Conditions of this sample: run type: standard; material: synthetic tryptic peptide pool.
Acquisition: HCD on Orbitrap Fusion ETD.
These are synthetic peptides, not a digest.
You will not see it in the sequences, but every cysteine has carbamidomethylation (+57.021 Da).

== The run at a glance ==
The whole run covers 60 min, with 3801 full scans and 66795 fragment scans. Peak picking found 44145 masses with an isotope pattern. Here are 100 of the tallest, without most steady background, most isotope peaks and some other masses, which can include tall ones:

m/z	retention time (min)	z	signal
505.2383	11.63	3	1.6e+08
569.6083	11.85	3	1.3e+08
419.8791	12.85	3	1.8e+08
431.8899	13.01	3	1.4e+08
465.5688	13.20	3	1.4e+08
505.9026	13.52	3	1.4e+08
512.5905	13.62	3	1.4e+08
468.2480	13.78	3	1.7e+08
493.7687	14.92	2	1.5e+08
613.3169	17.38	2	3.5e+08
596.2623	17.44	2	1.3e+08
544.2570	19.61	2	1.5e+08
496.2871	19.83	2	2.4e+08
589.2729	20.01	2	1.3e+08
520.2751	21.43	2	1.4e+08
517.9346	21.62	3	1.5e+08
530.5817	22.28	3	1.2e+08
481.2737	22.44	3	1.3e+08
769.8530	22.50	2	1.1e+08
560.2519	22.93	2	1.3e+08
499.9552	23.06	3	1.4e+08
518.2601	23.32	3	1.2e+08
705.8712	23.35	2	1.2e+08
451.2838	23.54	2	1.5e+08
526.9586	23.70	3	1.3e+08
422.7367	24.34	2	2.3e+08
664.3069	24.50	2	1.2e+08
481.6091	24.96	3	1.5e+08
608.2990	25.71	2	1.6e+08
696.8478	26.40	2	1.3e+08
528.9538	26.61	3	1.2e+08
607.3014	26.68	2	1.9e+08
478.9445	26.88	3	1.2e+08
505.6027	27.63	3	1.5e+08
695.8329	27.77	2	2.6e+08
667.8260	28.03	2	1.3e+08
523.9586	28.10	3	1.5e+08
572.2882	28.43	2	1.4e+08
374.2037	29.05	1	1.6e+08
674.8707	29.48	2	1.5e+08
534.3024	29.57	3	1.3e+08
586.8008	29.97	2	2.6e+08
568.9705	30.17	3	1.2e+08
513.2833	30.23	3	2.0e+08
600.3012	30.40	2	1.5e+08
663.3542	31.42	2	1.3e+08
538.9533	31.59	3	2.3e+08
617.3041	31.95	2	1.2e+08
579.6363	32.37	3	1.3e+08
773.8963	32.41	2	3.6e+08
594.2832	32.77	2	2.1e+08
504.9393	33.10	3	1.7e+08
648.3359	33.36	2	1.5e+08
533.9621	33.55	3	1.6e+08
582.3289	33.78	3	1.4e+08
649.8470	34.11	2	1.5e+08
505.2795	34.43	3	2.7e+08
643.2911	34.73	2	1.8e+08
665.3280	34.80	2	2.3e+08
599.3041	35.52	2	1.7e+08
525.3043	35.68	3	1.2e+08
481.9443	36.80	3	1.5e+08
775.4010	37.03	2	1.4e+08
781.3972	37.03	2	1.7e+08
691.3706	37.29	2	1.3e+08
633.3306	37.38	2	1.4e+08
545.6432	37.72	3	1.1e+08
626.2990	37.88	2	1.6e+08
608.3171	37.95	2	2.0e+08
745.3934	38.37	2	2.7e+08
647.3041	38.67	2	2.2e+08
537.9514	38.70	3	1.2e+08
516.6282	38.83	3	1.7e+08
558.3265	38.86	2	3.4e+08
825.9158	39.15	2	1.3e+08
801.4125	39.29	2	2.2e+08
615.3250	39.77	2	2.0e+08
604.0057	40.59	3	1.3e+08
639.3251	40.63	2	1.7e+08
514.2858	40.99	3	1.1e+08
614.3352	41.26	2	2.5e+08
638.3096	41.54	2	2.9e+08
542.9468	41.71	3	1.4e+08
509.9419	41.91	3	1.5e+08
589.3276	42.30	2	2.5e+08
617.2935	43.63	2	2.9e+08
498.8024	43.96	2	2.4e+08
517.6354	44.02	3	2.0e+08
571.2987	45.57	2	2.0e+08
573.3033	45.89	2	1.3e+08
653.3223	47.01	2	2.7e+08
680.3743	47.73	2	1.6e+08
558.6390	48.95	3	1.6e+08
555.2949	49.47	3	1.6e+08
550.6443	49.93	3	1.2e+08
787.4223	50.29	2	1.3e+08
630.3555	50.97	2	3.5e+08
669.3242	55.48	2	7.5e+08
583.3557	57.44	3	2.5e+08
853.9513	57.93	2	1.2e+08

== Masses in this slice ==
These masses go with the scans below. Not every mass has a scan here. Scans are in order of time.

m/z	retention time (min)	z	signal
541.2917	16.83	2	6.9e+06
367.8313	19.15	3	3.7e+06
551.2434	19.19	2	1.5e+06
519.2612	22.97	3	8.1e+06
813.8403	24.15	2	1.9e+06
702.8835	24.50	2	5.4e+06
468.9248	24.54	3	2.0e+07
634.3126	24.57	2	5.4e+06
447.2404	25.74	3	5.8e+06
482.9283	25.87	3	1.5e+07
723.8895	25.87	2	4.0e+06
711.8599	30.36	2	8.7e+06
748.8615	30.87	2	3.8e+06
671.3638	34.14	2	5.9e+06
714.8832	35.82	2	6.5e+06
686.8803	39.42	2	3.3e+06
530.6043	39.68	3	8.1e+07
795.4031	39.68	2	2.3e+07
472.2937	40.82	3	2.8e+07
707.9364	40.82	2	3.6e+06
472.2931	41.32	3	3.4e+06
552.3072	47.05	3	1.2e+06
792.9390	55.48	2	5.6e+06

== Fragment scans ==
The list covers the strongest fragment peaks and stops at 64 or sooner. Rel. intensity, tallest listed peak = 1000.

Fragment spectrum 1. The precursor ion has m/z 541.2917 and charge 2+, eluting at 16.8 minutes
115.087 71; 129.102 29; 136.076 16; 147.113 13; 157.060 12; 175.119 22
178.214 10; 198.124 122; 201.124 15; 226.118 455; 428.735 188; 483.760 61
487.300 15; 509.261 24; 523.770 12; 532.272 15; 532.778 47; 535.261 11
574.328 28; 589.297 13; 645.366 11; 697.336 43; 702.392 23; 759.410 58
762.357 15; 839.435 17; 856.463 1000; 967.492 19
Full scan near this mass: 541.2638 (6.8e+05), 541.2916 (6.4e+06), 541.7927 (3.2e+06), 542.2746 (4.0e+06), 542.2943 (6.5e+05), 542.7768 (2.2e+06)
What each peak is: y1 175.12, y4 487.30, y5 574.33, y6 645.37, y7 702.39, y8 759.41, y9 856.46, y9^2 428.74, b2 226.12, y9-NH3 839.44, y10-NH3 967.49, y10-H2O^2 483.76, a2 198.12, precursor-NH3^2 532.78
Suggested sequence: PQPGGASALQR
Assignment confidence: 99%
Could also be: n/a

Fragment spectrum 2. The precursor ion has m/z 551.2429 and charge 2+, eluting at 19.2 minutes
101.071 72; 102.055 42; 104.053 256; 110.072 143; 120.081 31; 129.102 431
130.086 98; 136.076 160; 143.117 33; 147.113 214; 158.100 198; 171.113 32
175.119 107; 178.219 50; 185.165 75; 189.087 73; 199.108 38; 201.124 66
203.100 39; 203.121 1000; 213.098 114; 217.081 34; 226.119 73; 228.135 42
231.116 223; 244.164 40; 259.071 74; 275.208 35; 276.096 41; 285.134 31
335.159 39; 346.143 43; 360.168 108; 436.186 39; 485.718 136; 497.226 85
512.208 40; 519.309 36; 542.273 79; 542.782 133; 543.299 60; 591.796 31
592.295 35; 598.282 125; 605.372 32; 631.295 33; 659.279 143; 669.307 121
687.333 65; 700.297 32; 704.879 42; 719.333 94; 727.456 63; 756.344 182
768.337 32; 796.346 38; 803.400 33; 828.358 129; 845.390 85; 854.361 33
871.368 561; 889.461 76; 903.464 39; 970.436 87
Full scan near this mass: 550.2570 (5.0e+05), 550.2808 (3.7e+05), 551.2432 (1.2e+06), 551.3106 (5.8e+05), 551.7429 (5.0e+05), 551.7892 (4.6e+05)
What each peak is: y2 213.10, y3 360.17, y4 497.23, y6 669.31, y6^2 335.16, y7 756.34, y8 871.37, y8^2 436.19, y9 970.44, y9^2 485.72, b2 231.12, b3 346.14, a2 203.12, internal HF 285.13, imm(M) 104.05, imm(H) 110.07, imm(F) 120.08
Suggested sequence: MVDSATHFHG
Assignment confidence: 99%
Could also be: n/a

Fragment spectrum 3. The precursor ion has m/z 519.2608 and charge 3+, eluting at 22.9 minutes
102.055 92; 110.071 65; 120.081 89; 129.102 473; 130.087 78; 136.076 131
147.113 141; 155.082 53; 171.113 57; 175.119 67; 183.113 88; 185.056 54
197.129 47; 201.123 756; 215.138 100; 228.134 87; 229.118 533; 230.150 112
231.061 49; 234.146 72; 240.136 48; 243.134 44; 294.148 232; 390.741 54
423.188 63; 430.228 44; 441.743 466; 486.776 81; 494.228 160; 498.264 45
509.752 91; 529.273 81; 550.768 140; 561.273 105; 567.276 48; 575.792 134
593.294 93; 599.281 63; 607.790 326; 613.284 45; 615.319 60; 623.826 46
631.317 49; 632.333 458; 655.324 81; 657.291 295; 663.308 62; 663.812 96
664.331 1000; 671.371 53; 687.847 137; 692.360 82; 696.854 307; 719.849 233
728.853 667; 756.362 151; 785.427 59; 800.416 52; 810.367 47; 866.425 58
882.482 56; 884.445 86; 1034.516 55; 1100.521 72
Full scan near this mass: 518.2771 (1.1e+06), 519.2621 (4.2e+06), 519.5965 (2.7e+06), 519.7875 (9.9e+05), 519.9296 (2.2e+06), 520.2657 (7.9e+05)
What each peak is: y1 147.11, y2 294.15, y3 423.19, y4 494.23, y5 657.29, y6 756.36, y7 884.45, y9 1100.52, y9^2 550.77, y10^2 607.79, y11^2 664.33, y12^2 728.85, b2 229.12, b7 800.42, y1-H2O 129.10, y1-NH3 130.09, y2-CH4SO 230.15, y4-CH4SO 430.23, y5-CH4SO 593.29, y6-CH4SO 692.36, y10-CH4SO^2 575.79, y10-NH3^2 599.28, y11-CH4SO^2 632.33, y11-H2O^2 655.32, y12-CH4SO^2 696.85, y12-H2O^2 719.85, a2 201.12, internal EL-CO 215.14, internal LN 228.13, internal EL 243.13, imm(E) 102.06, imm(Y) 136.08
Suggested sequence: VELNSEKVYAEM(+15.99)K
Assignment confidence: 99%
Could also be: n/a

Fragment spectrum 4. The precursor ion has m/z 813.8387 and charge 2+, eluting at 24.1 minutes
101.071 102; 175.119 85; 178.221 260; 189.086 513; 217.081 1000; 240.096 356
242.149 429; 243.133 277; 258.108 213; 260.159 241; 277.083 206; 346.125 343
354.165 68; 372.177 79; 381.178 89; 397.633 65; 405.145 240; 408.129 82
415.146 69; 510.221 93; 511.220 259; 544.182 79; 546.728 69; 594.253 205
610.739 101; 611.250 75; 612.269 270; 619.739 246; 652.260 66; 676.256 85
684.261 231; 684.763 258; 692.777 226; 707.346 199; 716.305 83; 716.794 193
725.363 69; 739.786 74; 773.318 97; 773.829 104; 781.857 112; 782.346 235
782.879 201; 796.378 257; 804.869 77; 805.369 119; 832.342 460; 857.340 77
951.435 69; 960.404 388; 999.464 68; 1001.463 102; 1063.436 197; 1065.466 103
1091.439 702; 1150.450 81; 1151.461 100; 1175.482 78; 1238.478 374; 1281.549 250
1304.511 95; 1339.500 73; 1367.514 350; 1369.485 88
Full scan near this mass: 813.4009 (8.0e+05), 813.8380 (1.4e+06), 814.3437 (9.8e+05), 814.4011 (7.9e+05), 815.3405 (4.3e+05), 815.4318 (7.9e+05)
What each peak is: y2 260.16, y7 951.44, y8 1065.47, y10 1281.55, b2 217.08, b3 346.13, b7 832.34, b8 960.40, b9 1091.44, b10 1238.48, b10^2 619.74, b11 1367.51, b11^2 684.26, y2-H2O 242.15, y2-NH3 243.13, y3-NH3 372.18, b4-H2O 415.15, b5-H2O 544.18, b10-H2O^2 610.74, b12-NH3^2 739.79, a2 189.09, a9 1063.44, internal EQ-H2O 240.10, internal EQ 258.11, internal M(+15.99)E 277.08, internal M(+15.99)EQ 405.15, internal MM(+15.99)E 408.13, imm(Q) 101.07, b10-H2O^2 M+1 611.25, b11^2 M+1 684.76
Suggested sequence: SEESENRQMM(+15.99)EQL
Assignment confidence: 95%
Could also be: n/a

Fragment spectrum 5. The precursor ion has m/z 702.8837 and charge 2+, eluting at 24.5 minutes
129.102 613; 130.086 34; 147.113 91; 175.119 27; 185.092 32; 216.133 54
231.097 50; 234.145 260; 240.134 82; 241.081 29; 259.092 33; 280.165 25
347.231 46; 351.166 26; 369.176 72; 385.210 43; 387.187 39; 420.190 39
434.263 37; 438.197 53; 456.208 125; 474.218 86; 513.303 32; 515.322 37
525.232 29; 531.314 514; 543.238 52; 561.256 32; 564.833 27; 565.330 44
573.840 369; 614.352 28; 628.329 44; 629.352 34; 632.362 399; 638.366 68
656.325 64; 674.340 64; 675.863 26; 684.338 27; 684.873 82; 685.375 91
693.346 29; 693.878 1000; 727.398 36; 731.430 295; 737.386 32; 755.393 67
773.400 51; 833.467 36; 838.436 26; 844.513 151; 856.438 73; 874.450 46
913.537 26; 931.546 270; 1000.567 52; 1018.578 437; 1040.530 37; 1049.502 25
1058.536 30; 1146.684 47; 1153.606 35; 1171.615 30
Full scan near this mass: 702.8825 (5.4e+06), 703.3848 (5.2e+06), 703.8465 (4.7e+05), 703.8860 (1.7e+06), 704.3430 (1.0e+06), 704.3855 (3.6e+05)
What each peak is: y1 147.11, y2 234.15, y3 347.23, y4 434.26, y5 531.31, y6 632.36, y7 731.43, y8 844.51, y9 931.55, y10 1018.58, y11 1146.68, y11^2 573.84, y12^2 638.37, b2 259.09, b3 387.19, b4 474.22, b5 561.26, b6 674.34, b7 773.40, b8 874.45, b10 1058.54, b11 1171.62, y1-H2O 129.10, y1-NH3 130.09, y2-H2O 216.13, y5-H2O 513.30, y6-H2O 614.35, y9-H2O 913.54, y10-H2O 1000.57, y11-H2O^2 564.83, y11-NH3^2 565.33, y12-H2O^2 629.35, b2-H2O 241.08, b3-H2O 369.18, b4-H2O 456.21, b5-H2O 543.24, b6-H2O 656.33, b7-H2O 755.39, b8-H2O 856.44, b10-H2O 1040.53, b11-H2O 1153.61, a2 231.10, precursor-H2O^2 693.88, internal PS 185.09, internal VTPS 385.21
Suggested sequence: EEKSSLVTPSISK
Assignment confidence: 99%
Could also be: n/a

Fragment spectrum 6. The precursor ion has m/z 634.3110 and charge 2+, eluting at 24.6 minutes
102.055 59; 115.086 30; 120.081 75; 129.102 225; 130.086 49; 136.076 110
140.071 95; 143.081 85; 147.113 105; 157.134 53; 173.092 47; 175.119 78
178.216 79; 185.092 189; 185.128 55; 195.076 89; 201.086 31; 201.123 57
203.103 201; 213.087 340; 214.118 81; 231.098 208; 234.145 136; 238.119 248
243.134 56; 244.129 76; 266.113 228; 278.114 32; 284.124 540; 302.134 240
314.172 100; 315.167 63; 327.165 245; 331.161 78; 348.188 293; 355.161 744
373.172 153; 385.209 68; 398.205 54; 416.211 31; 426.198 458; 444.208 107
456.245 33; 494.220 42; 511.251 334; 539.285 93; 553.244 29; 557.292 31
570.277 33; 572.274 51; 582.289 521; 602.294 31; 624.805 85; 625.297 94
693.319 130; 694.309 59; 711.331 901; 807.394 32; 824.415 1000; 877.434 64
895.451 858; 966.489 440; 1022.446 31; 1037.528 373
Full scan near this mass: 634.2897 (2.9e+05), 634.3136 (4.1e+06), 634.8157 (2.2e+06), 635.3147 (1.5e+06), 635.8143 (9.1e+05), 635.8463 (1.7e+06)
What each peak is: y1 147.11, y2 234.15, y3 348.19, y4 511.25, y5 582.29, y6 711.33, y7 824.42, y8 895.45, y9 966.49, y10 1037.53, b2 231.10, b3 302.13, b4 373.17, b5 444.21, b6 557.29, y1-H2O 129.10, y1-NH3 130.09, y3-NH3 331.16, y4-NH3 494.22, y6-H2O 693.32, y6-NH3 694.31, y7-NH3 807.39, y8-H2O 877.43, b2-H2O 213.09, b3-H2O 284.12, b4-H2O 355.16, b5-H2O 426.20, b6-H2O 539.29, a1 102.06, a2 203.10, a5 416.21, internal AA-CO 115.09, internal AA 143.08, internal AL-CO 157.13, internal TA 173.09, internal AL 185.13, internal EA 201.09, internal AAA 214.12, internal LE 243.13, internal TAA 244.13, internal YN 278.11, internal ALE 314.17, internal TAAA 315.17, internal AALE 385.21, imm(Y) 136.08
Suggested sequence: ETAAALEAYNSK
Assignment confidence: 99%
Could also be: n/a

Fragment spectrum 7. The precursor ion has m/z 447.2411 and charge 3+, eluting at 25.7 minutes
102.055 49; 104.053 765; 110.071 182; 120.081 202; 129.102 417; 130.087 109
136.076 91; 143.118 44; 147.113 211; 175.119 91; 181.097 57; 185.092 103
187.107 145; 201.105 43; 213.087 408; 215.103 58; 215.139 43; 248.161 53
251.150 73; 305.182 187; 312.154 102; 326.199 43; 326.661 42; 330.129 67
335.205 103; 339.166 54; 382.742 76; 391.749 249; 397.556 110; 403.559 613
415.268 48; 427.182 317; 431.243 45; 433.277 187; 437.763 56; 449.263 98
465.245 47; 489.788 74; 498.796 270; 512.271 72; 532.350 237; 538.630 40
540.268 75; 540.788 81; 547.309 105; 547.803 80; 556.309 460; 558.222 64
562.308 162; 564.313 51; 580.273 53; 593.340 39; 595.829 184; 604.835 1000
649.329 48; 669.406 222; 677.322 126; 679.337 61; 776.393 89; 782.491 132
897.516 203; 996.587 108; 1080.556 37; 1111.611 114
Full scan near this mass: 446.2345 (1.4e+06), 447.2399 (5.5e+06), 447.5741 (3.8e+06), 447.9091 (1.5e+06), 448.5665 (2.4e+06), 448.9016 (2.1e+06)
What each peak is: y1 147.11, y2 248.16, y3 305.18, y4 433.28, y5 532.35, y6 669.41, y6^2 335.21, y7 782.49, y7^2 391.75, y8 897.52, y8^2 449.26, y9 996.59, y9^2 498.80, y10 1111.61, y10^2 556.31, y11^2 604.84, y11^3 403.56, b5 558.22, y1-H2O 129.10, y1-NH3 130.09, y4-H2O 415.27, y6-H2O^2 326.20, y7-H2O^2 382.74, y9-H2O^2 489.79, y10-H2O^2 547.31, y11-H2O^2 595.83, a2 201.11, internal PD-CO 185.09, internal DV-CO 187.11, internal PD 213.09, internal DV 215.10, internal LH 251.15, internal PDV 312.15, internal DVD 330.13, internal PDVD 427.18, internal VDLH 465.25, internal PDVDL 540.27, internal PDVDLH 677.32, imm(M) 104.05, imm(H) 110.07, y10-H2O^2 M+1 547.80
Suggested sequence: MPDVDLHVKGTK
Assignment confidence: 99%
Could also be: n/a

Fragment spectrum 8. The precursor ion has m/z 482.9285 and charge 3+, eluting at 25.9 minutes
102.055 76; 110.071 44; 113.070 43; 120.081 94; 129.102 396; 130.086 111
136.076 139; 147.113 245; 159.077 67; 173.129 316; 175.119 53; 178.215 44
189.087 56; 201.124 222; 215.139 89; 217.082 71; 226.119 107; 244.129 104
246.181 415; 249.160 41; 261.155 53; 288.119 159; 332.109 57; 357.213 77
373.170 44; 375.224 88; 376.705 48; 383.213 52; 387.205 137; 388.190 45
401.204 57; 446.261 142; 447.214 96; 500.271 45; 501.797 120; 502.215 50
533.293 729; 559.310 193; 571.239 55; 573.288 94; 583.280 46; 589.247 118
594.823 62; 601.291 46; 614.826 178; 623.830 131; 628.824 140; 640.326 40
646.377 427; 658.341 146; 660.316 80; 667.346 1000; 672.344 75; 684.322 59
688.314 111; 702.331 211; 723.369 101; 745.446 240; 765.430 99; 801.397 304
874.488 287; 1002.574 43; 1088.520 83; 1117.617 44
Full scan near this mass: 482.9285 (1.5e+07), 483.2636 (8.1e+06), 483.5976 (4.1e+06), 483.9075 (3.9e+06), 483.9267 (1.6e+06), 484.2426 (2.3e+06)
What each peak is: y1 147.11, y2 246.18, y3 375.22, y4 446.26, y5 533.29, y6 646.38, y7 745.45, y8 874.49, y9^2 501.80, y10 1117.62, y10^2 559.31, y11^2 623.83, y12^2 667.35, b2 201.12, b5 573.29, b6 702.33, b7 801.40, b7^2 401.20, y1-H2O 129.10, y1-NH3 130.09, y3-H2O 357.21, y11-H2O^2 614.83, y12-H2O^2 658.34, b6-H2O 684.32, a2 173.13, internal SA 159.08, internal SE-CO 189.09, internal SE 217.08, internal DK 244.13, internal SAE 288.12, internal SED 332.11, internal EDK 373.17, internal EDKE 502.22, imm(E) 102.06
Suggested sequence: LSEDKEVLSAEVK
Assignment confidence: 99%
Could also be: n/a

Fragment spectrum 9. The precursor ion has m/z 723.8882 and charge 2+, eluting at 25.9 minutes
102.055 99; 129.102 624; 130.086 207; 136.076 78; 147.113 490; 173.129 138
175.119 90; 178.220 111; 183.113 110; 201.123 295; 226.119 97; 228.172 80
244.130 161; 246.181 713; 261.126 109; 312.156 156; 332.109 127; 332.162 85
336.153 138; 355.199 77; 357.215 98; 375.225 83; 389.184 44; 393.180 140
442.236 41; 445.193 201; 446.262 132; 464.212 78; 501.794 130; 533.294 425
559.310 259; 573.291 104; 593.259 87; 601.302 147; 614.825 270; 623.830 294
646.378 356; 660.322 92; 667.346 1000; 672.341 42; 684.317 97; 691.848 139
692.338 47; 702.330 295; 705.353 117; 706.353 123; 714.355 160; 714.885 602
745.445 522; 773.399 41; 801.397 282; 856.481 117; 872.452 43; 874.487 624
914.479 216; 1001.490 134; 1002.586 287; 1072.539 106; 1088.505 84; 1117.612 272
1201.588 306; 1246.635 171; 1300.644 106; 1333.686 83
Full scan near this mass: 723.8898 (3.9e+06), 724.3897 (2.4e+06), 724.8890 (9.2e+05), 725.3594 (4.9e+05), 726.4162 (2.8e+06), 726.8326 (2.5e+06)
The same neutral mass as scan 8, in a different charge state and at about the same time. Shared peaks include that scan's y6, y7, y8, y9^2, y10, y10^2, y11^2 and y12^2.
What each peak is: y1 147.11, y2 246.18, y3 375.23, y4 446.26, y5 533.29, y6 646.38, y7 745.45, y8 874.49, y9 1002.59, y9^2 501.79, y10 1117.61, y10^2 559.31, y11^2 623.83, y12 1333.69, y12^2 667.35, b2 201.12, b4 445.19, b5 573.29, b6 702.33, b7 801.40, b8 914.48, b11 1201.59, b11^2 601.30, y1-H2O 129.10, y1-NH3 130.09, y2-H2O 228.17, y3-H2O 357.22, y8-H2O 856.48, y11-H2O^2 614.83, b2-H2O 183.11, b3-H2O 312.16, b6-H2O 684.32, a2 173.13, a7 773.40, precursor-H2O^2 714.89, internal DK 244.13, internal SED 332.11, imm(E) 102.06
Suggested sequence: LSEDKEVLSAEVK
Assignment confidence: 99%
Could also be: n/a

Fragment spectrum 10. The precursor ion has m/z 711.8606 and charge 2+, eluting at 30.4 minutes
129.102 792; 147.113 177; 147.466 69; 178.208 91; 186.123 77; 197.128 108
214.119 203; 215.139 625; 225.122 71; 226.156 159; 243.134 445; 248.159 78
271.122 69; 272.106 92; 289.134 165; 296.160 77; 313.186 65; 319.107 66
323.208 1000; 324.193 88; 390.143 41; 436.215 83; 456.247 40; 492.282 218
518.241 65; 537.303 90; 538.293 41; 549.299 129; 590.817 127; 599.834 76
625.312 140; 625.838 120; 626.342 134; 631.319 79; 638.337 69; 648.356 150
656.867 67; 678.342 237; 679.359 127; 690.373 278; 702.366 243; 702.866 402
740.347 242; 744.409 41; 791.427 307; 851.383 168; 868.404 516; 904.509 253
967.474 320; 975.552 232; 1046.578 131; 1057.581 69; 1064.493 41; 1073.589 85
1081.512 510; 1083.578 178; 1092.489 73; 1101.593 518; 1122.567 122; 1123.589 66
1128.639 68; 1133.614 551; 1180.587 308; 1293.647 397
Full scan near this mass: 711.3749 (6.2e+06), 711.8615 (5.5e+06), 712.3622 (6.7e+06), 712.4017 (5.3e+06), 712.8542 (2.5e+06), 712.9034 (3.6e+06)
What each peak is: y1 147.11, y4 538.29, y5 625.31, y6 740.35, y7 868.40, y8 967.47, y9 1081.51, y10 1180.59, b2 243.13, b4 456.25, y1-H2O 129.10, y7-NH3 851.38, y9-NH3 1064.49, y11-H2O^2 638.34, b2-H2O 225.12, b3-H2O 324.19, b5-H2O 537.30, a2 215.14, internal VNV 313.19
Suggested sequence: EIVNVQDSEYVK
Assignment confidence: 99%
Could also be: n/a

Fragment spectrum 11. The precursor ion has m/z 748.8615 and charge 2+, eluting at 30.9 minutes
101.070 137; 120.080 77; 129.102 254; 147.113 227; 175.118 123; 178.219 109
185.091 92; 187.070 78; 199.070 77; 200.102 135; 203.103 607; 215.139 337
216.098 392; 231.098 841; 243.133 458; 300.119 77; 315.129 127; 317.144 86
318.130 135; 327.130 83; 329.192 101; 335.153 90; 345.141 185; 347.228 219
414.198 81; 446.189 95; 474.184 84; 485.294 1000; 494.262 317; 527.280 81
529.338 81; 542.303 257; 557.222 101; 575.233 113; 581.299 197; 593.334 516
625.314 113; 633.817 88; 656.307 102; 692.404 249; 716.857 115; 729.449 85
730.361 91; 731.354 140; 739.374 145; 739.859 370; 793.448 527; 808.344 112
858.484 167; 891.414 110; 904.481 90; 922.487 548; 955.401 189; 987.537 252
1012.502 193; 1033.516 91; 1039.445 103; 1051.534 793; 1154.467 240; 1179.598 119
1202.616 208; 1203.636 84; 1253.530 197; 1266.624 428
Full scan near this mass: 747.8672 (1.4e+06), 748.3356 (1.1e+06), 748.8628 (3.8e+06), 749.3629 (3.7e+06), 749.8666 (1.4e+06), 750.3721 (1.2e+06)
What each peak is: y1 147.11, y3 347.23, y4 494.26, y5 593.33, y6 692.40, y7 793.45, y8 922.49, y9 1051.53, y10 1179.60, y11 1266.62, y11^2 633.82, b2 231.10, b3 318.13, b4 446.19, b5 575.23, y1-H2O 129.10, y5-CH4SO 529.34, y7-CH4SO 729.45, y8-CH4SO 858.48, y8-H2O 904.48, y9-CH4SO 987.54, y9-H2O 1033.52, y10-H2O^2 581.30, y11-CH4SO 1202.62, b3-H2O 300.12, b5-H2O 557.22, a2 203.10, precursor-CH4SO^2 716.86, precursor-H2O^2 739.86, internal SQ 216.10, internal ESQ-H2O 327.13, internal ESQ 345.14, internal ESQE 474.18, imm(Q) 101.07, y11-CH4SO M+1 1203.64
Suggested sequence: TESQEETVVM(+15.99)SLK
Assignment confidence: 99%
Could also be: n/a

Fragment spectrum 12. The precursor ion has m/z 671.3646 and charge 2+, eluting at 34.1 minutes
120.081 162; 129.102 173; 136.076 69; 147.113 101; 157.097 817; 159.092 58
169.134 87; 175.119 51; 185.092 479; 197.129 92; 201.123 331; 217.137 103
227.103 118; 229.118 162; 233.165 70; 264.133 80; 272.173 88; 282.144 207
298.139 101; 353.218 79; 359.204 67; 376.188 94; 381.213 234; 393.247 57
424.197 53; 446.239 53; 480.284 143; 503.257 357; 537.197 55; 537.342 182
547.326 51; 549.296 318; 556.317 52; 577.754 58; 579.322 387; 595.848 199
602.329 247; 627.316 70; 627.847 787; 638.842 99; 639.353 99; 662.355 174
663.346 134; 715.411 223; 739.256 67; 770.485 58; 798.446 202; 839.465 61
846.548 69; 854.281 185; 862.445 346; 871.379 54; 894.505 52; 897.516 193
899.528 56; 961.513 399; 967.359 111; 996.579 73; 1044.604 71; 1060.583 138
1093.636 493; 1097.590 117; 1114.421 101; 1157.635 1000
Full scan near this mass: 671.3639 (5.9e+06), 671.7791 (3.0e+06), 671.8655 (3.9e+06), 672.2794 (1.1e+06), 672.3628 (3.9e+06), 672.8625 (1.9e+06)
What each peak is: y1 175.12, y2 272.17, y3 359.20, y4 446.24, y5 503.26, y6 602.33, y7 715.41, y8 862.45, y9 961.51, y10 1060.58, y11 1157.64, y11^2 579.32, b2 185.09, b3 282.14, b4 381.21, b5 480.28, b6 627.32, b8 839.47, y8-CH4SO 798.45, y9-CH4SO 897.52, y10-CH4SO 996.58, y11-CH4SO 1093.64, y11-CH4SO^2 547.33, b3-H2O 264.13, a2 157.10, a4 353.22, precursor-H2O^2 662.36, internal PV-CO 169.13, internal PV 197.13, internal PVVM(+15.99)L 556.32
Suggested sequence: PSPVVM(+15.99)LVGSSPR
Assignment confidence: 65%
Could also be: PPSVVM(+15.99)LVGSSPR, 10%
Two adjacent residues could be the other way round.

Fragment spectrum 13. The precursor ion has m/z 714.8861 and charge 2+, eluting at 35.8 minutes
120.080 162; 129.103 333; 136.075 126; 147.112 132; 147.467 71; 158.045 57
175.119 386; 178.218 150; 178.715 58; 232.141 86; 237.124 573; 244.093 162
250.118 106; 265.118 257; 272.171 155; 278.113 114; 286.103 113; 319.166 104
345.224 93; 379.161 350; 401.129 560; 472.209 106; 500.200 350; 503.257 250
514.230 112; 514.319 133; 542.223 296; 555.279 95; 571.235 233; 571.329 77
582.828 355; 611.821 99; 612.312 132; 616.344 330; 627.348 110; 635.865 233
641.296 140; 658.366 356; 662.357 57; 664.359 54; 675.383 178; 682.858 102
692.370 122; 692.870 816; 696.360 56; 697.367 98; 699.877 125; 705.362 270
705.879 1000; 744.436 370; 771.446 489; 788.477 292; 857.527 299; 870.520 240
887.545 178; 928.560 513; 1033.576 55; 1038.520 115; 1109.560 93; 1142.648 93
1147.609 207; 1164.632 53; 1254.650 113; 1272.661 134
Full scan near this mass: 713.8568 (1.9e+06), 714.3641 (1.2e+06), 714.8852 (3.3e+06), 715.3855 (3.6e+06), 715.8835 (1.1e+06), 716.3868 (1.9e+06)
What each peak is: y1 175.12, y2 232.14, y3 345.22, y6 675.38, y7 788.48, y8 887.55, y10^2 582.83, y11^2 664.36, b2 265.12, b3 379.16, b4 542.22, b5 641.30, b11 1254.65, y5-NH3 571.33, y6-NH3 658.37, y7-NH3 771.45, y8-NH3 870.52, y9-NH3 1033.58, a2 237.12, a4 514.23, precursor-H2O^2 705.88, internal YN-CO 250.12, internal YN 278.11, imm(Y) 136.08
Suggested sequence: TYNYVISSRLGR
Assignment confidence: 99%
Could also be: n/a

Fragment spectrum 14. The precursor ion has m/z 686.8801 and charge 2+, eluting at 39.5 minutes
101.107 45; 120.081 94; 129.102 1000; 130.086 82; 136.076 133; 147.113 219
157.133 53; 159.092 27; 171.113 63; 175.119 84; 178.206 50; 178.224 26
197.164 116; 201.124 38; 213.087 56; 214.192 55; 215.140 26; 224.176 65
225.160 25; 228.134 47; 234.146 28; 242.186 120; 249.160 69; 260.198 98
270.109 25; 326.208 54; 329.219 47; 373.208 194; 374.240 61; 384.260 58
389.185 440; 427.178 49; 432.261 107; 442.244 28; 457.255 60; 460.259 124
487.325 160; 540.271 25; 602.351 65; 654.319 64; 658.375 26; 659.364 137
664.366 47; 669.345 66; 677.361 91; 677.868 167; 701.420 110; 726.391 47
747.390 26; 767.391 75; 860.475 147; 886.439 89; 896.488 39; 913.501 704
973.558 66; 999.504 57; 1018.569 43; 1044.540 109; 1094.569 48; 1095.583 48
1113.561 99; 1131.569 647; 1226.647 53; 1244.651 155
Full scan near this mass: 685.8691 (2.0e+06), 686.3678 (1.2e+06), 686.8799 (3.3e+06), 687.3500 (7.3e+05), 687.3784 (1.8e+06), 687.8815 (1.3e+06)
What each peak is: y1 147.11, y2 260.20, y3 374.24, y4 487.33, y5 602.35, y6 701.42, y8 913.50, y8^2 457.26, y9 1044.54, y10 1131.57, y11 1244.65, b2 242.19, b3 329.22, b4 460.26, b8 886.44, b10 1113.56, b11 1226.65, y1-H2O 129.10, y1-NH3 130.09, b2-H2O 224.18, b2-NH3 225.16, a1 101.11, a2 214.19, a4 432.26, precursor-H2O^2 677.87, internal IS 201.12, internal PD 213.09, internal LN 228.13, internal PDVD 427.18, internal PDVDL 540.27, internal PDVDLN 654.32
Suggested sequence: KISMPDVDLNLK
Assignment confidence: 99%
Could also be: n/a

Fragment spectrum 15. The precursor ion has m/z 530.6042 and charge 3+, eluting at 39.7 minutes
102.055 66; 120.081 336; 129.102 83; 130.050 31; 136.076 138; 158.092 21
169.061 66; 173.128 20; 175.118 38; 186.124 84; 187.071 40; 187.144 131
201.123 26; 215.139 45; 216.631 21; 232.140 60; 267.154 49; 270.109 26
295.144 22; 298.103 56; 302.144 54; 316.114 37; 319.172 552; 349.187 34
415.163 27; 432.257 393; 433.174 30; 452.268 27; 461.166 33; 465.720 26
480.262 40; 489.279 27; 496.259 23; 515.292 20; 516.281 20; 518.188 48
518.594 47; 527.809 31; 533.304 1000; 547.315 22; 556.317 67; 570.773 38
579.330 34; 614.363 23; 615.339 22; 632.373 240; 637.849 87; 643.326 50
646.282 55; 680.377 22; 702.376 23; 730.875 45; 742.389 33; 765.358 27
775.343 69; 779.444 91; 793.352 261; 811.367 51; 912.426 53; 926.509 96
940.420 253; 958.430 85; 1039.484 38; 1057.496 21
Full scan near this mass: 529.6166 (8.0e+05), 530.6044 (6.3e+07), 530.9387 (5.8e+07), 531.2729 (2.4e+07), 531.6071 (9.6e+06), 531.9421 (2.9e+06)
What each peak is: y1 175.12, y2 232.14, y3 319.17, y4 432.26, y4^2 216.63, y5 533.30, y5^2 267.15, y6 632.37, y7 779.44, y8 926.51, y9^2 527.81, y10^2 556.32, y11^2 637.85, y12^2 702.38, y13^2 730.88, b2 187.07, b3 316.11, b7 811.37, b8 958.43, b9 1057.50, y1-NH3 158.09, y3-NH3 302.14, y5-H2O 515.29, y5-NH3 516.28, y6-H2O 614.36, y10-H2O^2 547.32, b2-H2O 169.06, b3-H2O 298.10, b4-H2O 461.17, b5-H2O 518.19, b6-H2O 646.28, b7-H2O 793.35, b8-H2O 940.42, b9-H2O 1039.48, b10-H2O^2 570.77, a1 102.06, internal VT-CO 173.13, internal GK 186.12, internal TI-CO 187.14, internal VT 201.12, internal TI 215.14, internal FF 295.14, internal YGK 349.19, internal GKFF 480.26, internal YGKF 496.26, imm(F) 120.08, imm(Y) 136.08
Suggested sequence: EGEYGKFFVTISGR
Assignment confidence: 99%
Could also be: n/a

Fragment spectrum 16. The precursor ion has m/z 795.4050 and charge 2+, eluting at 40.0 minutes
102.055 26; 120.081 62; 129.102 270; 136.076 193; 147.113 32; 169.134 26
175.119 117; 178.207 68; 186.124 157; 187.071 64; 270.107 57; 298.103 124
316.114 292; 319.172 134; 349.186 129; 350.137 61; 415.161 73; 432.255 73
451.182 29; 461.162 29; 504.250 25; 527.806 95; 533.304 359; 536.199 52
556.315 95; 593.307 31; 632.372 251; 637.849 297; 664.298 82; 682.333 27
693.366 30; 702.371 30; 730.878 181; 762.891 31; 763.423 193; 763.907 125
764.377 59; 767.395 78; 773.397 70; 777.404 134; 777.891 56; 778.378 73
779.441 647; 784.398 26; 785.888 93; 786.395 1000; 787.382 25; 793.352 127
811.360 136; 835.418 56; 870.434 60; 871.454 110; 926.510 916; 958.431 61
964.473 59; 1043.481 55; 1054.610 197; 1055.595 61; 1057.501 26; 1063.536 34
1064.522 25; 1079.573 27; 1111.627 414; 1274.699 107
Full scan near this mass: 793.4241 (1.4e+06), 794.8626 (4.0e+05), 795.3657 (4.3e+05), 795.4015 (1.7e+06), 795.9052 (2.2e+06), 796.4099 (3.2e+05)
Same neutral mass as scan 15, in a different charge state and at about the same time. Shared peaks include scan 15's y6, y7, y8, y9^2, y10^2, y11^2, y12^2 and y13^2.
What each peak is: y1 175.12, y3 319.17, y4 432.26, y5 533.30, y6 632.37, y7 779.44, y8 926.51, y9 1054.61, y9^2 527.81, y10 1111.63, y10^2 556.32, y11 1274.70, y11^2 637.85, y12^2 702.37, y13^2 730.88, b2 187.07, b3 316.11, b5 536.20, b6 664.30, b7 811.36, b8 958.43, b9 1057.50, y12-H2O^2 693.37, b3-H2O 298.10, b4-H2O 461.16, b7-H2O 793.35, a1 102.06, precursor-H2O^2 786.40, internal GK 186.12, internal YGK 349.19, internal GEY 350.14, imm(F) 120.08, imm(Y) 136.08, y9 M+1 1055.60
Suggested sequence: EGEYGKFFVTISGR
Assignment confidence: 99%
Could also be: n/a

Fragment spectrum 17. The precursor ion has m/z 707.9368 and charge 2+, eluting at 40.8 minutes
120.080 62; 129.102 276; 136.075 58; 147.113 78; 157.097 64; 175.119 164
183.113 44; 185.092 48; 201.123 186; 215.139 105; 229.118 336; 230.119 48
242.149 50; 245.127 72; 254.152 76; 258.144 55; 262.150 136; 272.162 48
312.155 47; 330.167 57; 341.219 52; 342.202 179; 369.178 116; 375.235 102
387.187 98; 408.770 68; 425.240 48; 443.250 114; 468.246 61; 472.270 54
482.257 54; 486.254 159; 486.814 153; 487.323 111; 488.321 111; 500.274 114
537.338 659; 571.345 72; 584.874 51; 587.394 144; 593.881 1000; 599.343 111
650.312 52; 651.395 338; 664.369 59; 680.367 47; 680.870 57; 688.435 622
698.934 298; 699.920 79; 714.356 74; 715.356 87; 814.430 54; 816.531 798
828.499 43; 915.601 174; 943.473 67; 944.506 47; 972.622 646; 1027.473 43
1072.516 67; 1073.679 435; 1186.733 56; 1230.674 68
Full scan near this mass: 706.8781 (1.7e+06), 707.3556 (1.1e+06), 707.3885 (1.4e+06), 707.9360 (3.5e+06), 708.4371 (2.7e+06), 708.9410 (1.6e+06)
What each peak is: y1 175.12, y2 262.15, y3 375.24, y4 488.32, y5 587.39, y6 688.44, y7 816.53, y7^2 408.77, y8 915.60, y9 972.62, y9^2 486.81, y10 1073.68, y10^2 537.34, y11^2 593.88, y12^2 651.40, b2 229.12, b3 342.20, b4 443.25, b5 500.27, b6 599.34, y2-NH3 245.13, y11-H2O^2 584.87, b4-H2O 425.24, b5-H2O 482.26, a2 201.12, a6 571.35, precursor-H2O^2 698.93, internal GV-CO 129.10, internal GV 157.10, internal IT 215.14, internal ITG-H2O 254.15, internal TGV 258.14, internal ITG 272.16, internal DIT-H2O 312.16, internal DIT 330.17, internal DITG 387.19, b2 M+1 230.12, y9^2 M+1 487.32
Suggested sequence: LDITGVKTVLISR
Assignment confidence: 99%
Could also be: n/a

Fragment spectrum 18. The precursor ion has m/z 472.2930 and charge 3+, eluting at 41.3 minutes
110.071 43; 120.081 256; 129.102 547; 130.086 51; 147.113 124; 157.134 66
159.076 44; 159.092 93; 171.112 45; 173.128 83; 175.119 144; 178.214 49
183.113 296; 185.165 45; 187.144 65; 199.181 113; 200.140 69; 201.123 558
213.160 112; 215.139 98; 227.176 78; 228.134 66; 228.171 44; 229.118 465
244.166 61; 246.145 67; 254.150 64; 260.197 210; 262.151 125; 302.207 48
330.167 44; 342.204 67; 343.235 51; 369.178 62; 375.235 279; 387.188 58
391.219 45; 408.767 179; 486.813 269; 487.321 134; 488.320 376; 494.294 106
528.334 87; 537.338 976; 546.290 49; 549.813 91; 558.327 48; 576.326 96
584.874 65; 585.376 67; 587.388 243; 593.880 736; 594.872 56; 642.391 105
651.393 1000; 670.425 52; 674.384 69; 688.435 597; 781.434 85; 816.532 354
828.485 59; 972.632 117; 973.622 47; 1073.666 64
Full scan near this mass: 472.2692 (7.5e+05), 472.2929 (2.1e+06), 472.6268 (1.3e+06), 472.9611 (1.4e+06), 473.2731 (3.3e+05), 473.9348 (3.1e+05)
Same neutral mass as scan 17, at another charge and at about the same time. Shared peaks include that scan's y6, y7, y7^2, y9^2, y10, y10^2, y11^2 and y12^2.
What each peak is: y1 175.12, y2 262.15, y3 375.24, y4 488.32, y5 587.39, y6 688.44, y7 816.53, y7^2 408.77, y9^2 486.81, y10 1073.67, y10^2 537.34, y11^2 593.88, y12^2 651.39, b2 229.12, b3 342.20, b8 828.49, y6-H2O 670.43, y10-H2O^2 528.33, y11-H2O^2 584.87, y12-H2O^2 642.39, a2 201.12, internal TG 159.08, internal VL-CO 185.17, internal IT-CO 187.14, internal LI-CO 199.18, internal VL 213.16, internal IT 215.14, internal LI 227.18, internal VK 228.17, internal DIT 330.17, internal DITG 387.19, y9^2 M+1 487.32, y11-H2O^2 M+1 585.38
Suggested sequence: LDITGVKTVLISR
Assignment confidence: 99%
Could also be: n/a

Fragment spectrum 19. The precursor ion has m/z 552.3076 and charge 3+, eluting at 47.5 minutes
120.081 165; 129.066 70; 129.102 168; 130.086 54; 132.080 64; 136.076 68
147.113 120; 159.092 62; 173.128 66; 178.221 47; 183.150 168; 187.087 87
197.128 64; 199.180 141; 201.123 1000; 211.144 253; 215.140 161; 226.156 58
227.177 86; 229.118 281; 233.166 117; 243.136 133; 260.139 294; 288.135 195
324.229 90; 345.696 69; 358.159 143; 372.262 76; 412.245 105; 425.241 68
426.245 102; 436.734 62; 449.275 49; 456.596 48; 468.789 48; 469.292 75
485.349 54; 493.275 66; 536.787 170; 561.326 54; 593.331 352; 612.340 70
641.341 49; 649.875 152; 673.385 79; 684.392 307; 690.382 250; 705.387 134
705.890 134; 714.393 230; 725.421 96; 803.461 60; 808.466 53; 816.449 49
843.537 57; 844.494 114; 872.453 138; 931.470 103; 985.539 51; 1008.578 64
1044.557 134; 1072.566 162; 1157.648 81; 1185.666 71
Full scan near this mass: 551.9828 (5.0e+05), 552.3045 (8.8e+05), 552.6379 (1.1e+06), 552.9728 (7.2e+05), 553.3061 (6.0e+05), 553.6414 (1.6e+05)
What each peak is: y1 147.11, y3 372.26, y4 485.35, y7 816.45, y8 931.47, y9 1044.56, y10 1157.65, y12^2 684.39, y12^3 456.60, b2 288.14, y1-H2O 129.10, y1-NH3 130.09, a2 260.14, internal PLI 324.23, imm(W) 159.09
Suggested sequence: TWPLILDTDDLPKK
Assignment confidence: 98%
Could also be: n/a
Apparently also in the isolation window: DLEILSIM(+15.99)LYSSKK, 3+, precursor 552.64. Ions: b2 229.12, b3 358.16, y4 449.28, y5 612.34, y6 725.42, y7 872.45, y8 985.54, y9 1072.57, y10 1185.67

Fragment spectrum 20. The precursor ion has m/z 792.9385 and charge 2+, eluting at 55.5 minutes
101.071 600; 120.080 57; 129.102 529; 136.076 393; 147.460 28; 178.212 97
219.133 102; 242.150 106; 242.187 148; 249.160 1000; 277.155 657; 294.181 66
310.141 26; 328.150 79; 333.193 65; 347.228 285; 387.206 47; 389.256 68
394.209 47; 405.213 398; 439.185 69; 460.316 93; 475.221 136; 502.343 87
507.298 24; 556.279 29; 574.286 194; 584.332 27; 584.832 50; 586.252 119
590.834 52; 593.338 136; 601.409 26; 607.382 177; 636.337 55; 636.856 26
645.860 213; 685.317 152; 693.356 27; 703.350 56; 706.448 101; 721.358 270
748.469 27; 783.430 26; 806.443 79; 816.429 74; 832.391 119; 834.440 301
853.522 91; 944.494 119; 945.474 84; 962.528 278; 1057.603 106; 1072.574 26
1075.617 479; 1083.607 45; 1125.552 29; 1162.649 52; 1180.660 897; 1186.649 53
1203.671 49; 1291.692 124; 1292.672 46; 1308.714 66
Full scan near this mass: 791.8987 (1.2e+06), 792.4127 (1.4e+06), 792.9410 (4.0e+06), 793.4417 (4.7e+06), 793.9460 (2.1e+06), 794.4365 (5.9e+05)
What each peak is: y2 219.13, y3 347.23, y4 460.32, y5 607.38, y6 706.45, y7 853.52, y9 1083.61, y10 1180.66, y10^2 590.83, y11 1308.71, b2 277.16, b3 405.21, b9 1125.55, y10-H2O 1162.65, y11-NH3 1291.69, y11-H2O^2 645.86, b3-H2O 387.21, a2 249.16, internal LQ 242.15, internal LK 242.19, internal PTE-H2O 310.14, internal PTE 328.15, internal FLK 389.26, internal FVF 394.21, internal PTEF 475.22, internal FLKI 502.34, internal FVFL 507.30, internal PTEFV 574.29, internal PTEFVF 721.36, imm(Q) 101.07, imm(F) 120.08, imm(Y) 136.08
Suggested sequence: YLQPTEFVFLKIS
Assignment confidence: 99%
Could also be: n/a

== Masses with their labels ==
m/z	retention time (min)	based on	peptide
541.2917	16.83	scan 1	PQPGGASALQR
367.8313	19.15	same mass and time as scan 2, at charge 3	MVDSATHFHG
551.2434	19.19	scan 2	MVDSATHFHG
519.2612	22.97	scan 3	VELNSEKVYAEM(+15.99)K
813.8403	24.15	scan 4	SEESENRQMM(+15.99)EQL
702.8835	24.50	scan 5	EEKSSLVTPSISK
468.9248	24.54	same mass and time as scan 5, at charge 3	EEKSSLVTPSISK
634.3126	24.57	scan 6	ETAAALEAYNSK
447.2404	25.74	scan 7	MPDVDLHVKGTK
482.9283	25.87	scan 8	LSEDKEVLSAEVK
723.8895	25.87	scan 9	LSEDKEVLSAEVK
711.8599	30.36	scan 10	EIVNVQDSEYVK
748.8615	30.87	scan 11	TESQEETVVM(+15.99)SLK
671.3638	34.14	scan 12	PSPVVM(+15.99)LVGSSPR (uncertain)
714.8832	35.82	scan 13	TYNYVISSRLGR
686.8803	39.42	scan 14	KISMPDVDLNLK
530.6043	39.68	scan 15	EGEYGKFFVTISGR
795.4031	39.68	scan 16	EGEYGKFFVTISGR
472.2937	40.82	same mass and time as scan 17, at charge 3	LDITGVKTVLISR
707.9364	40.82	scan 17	LDITGVKTVLISR
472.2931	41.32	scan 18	LDITGVKTVLISR
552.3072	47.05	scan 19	TWPLILDTDDLPKK
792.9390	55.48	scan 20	YLQPTEFVFLKIS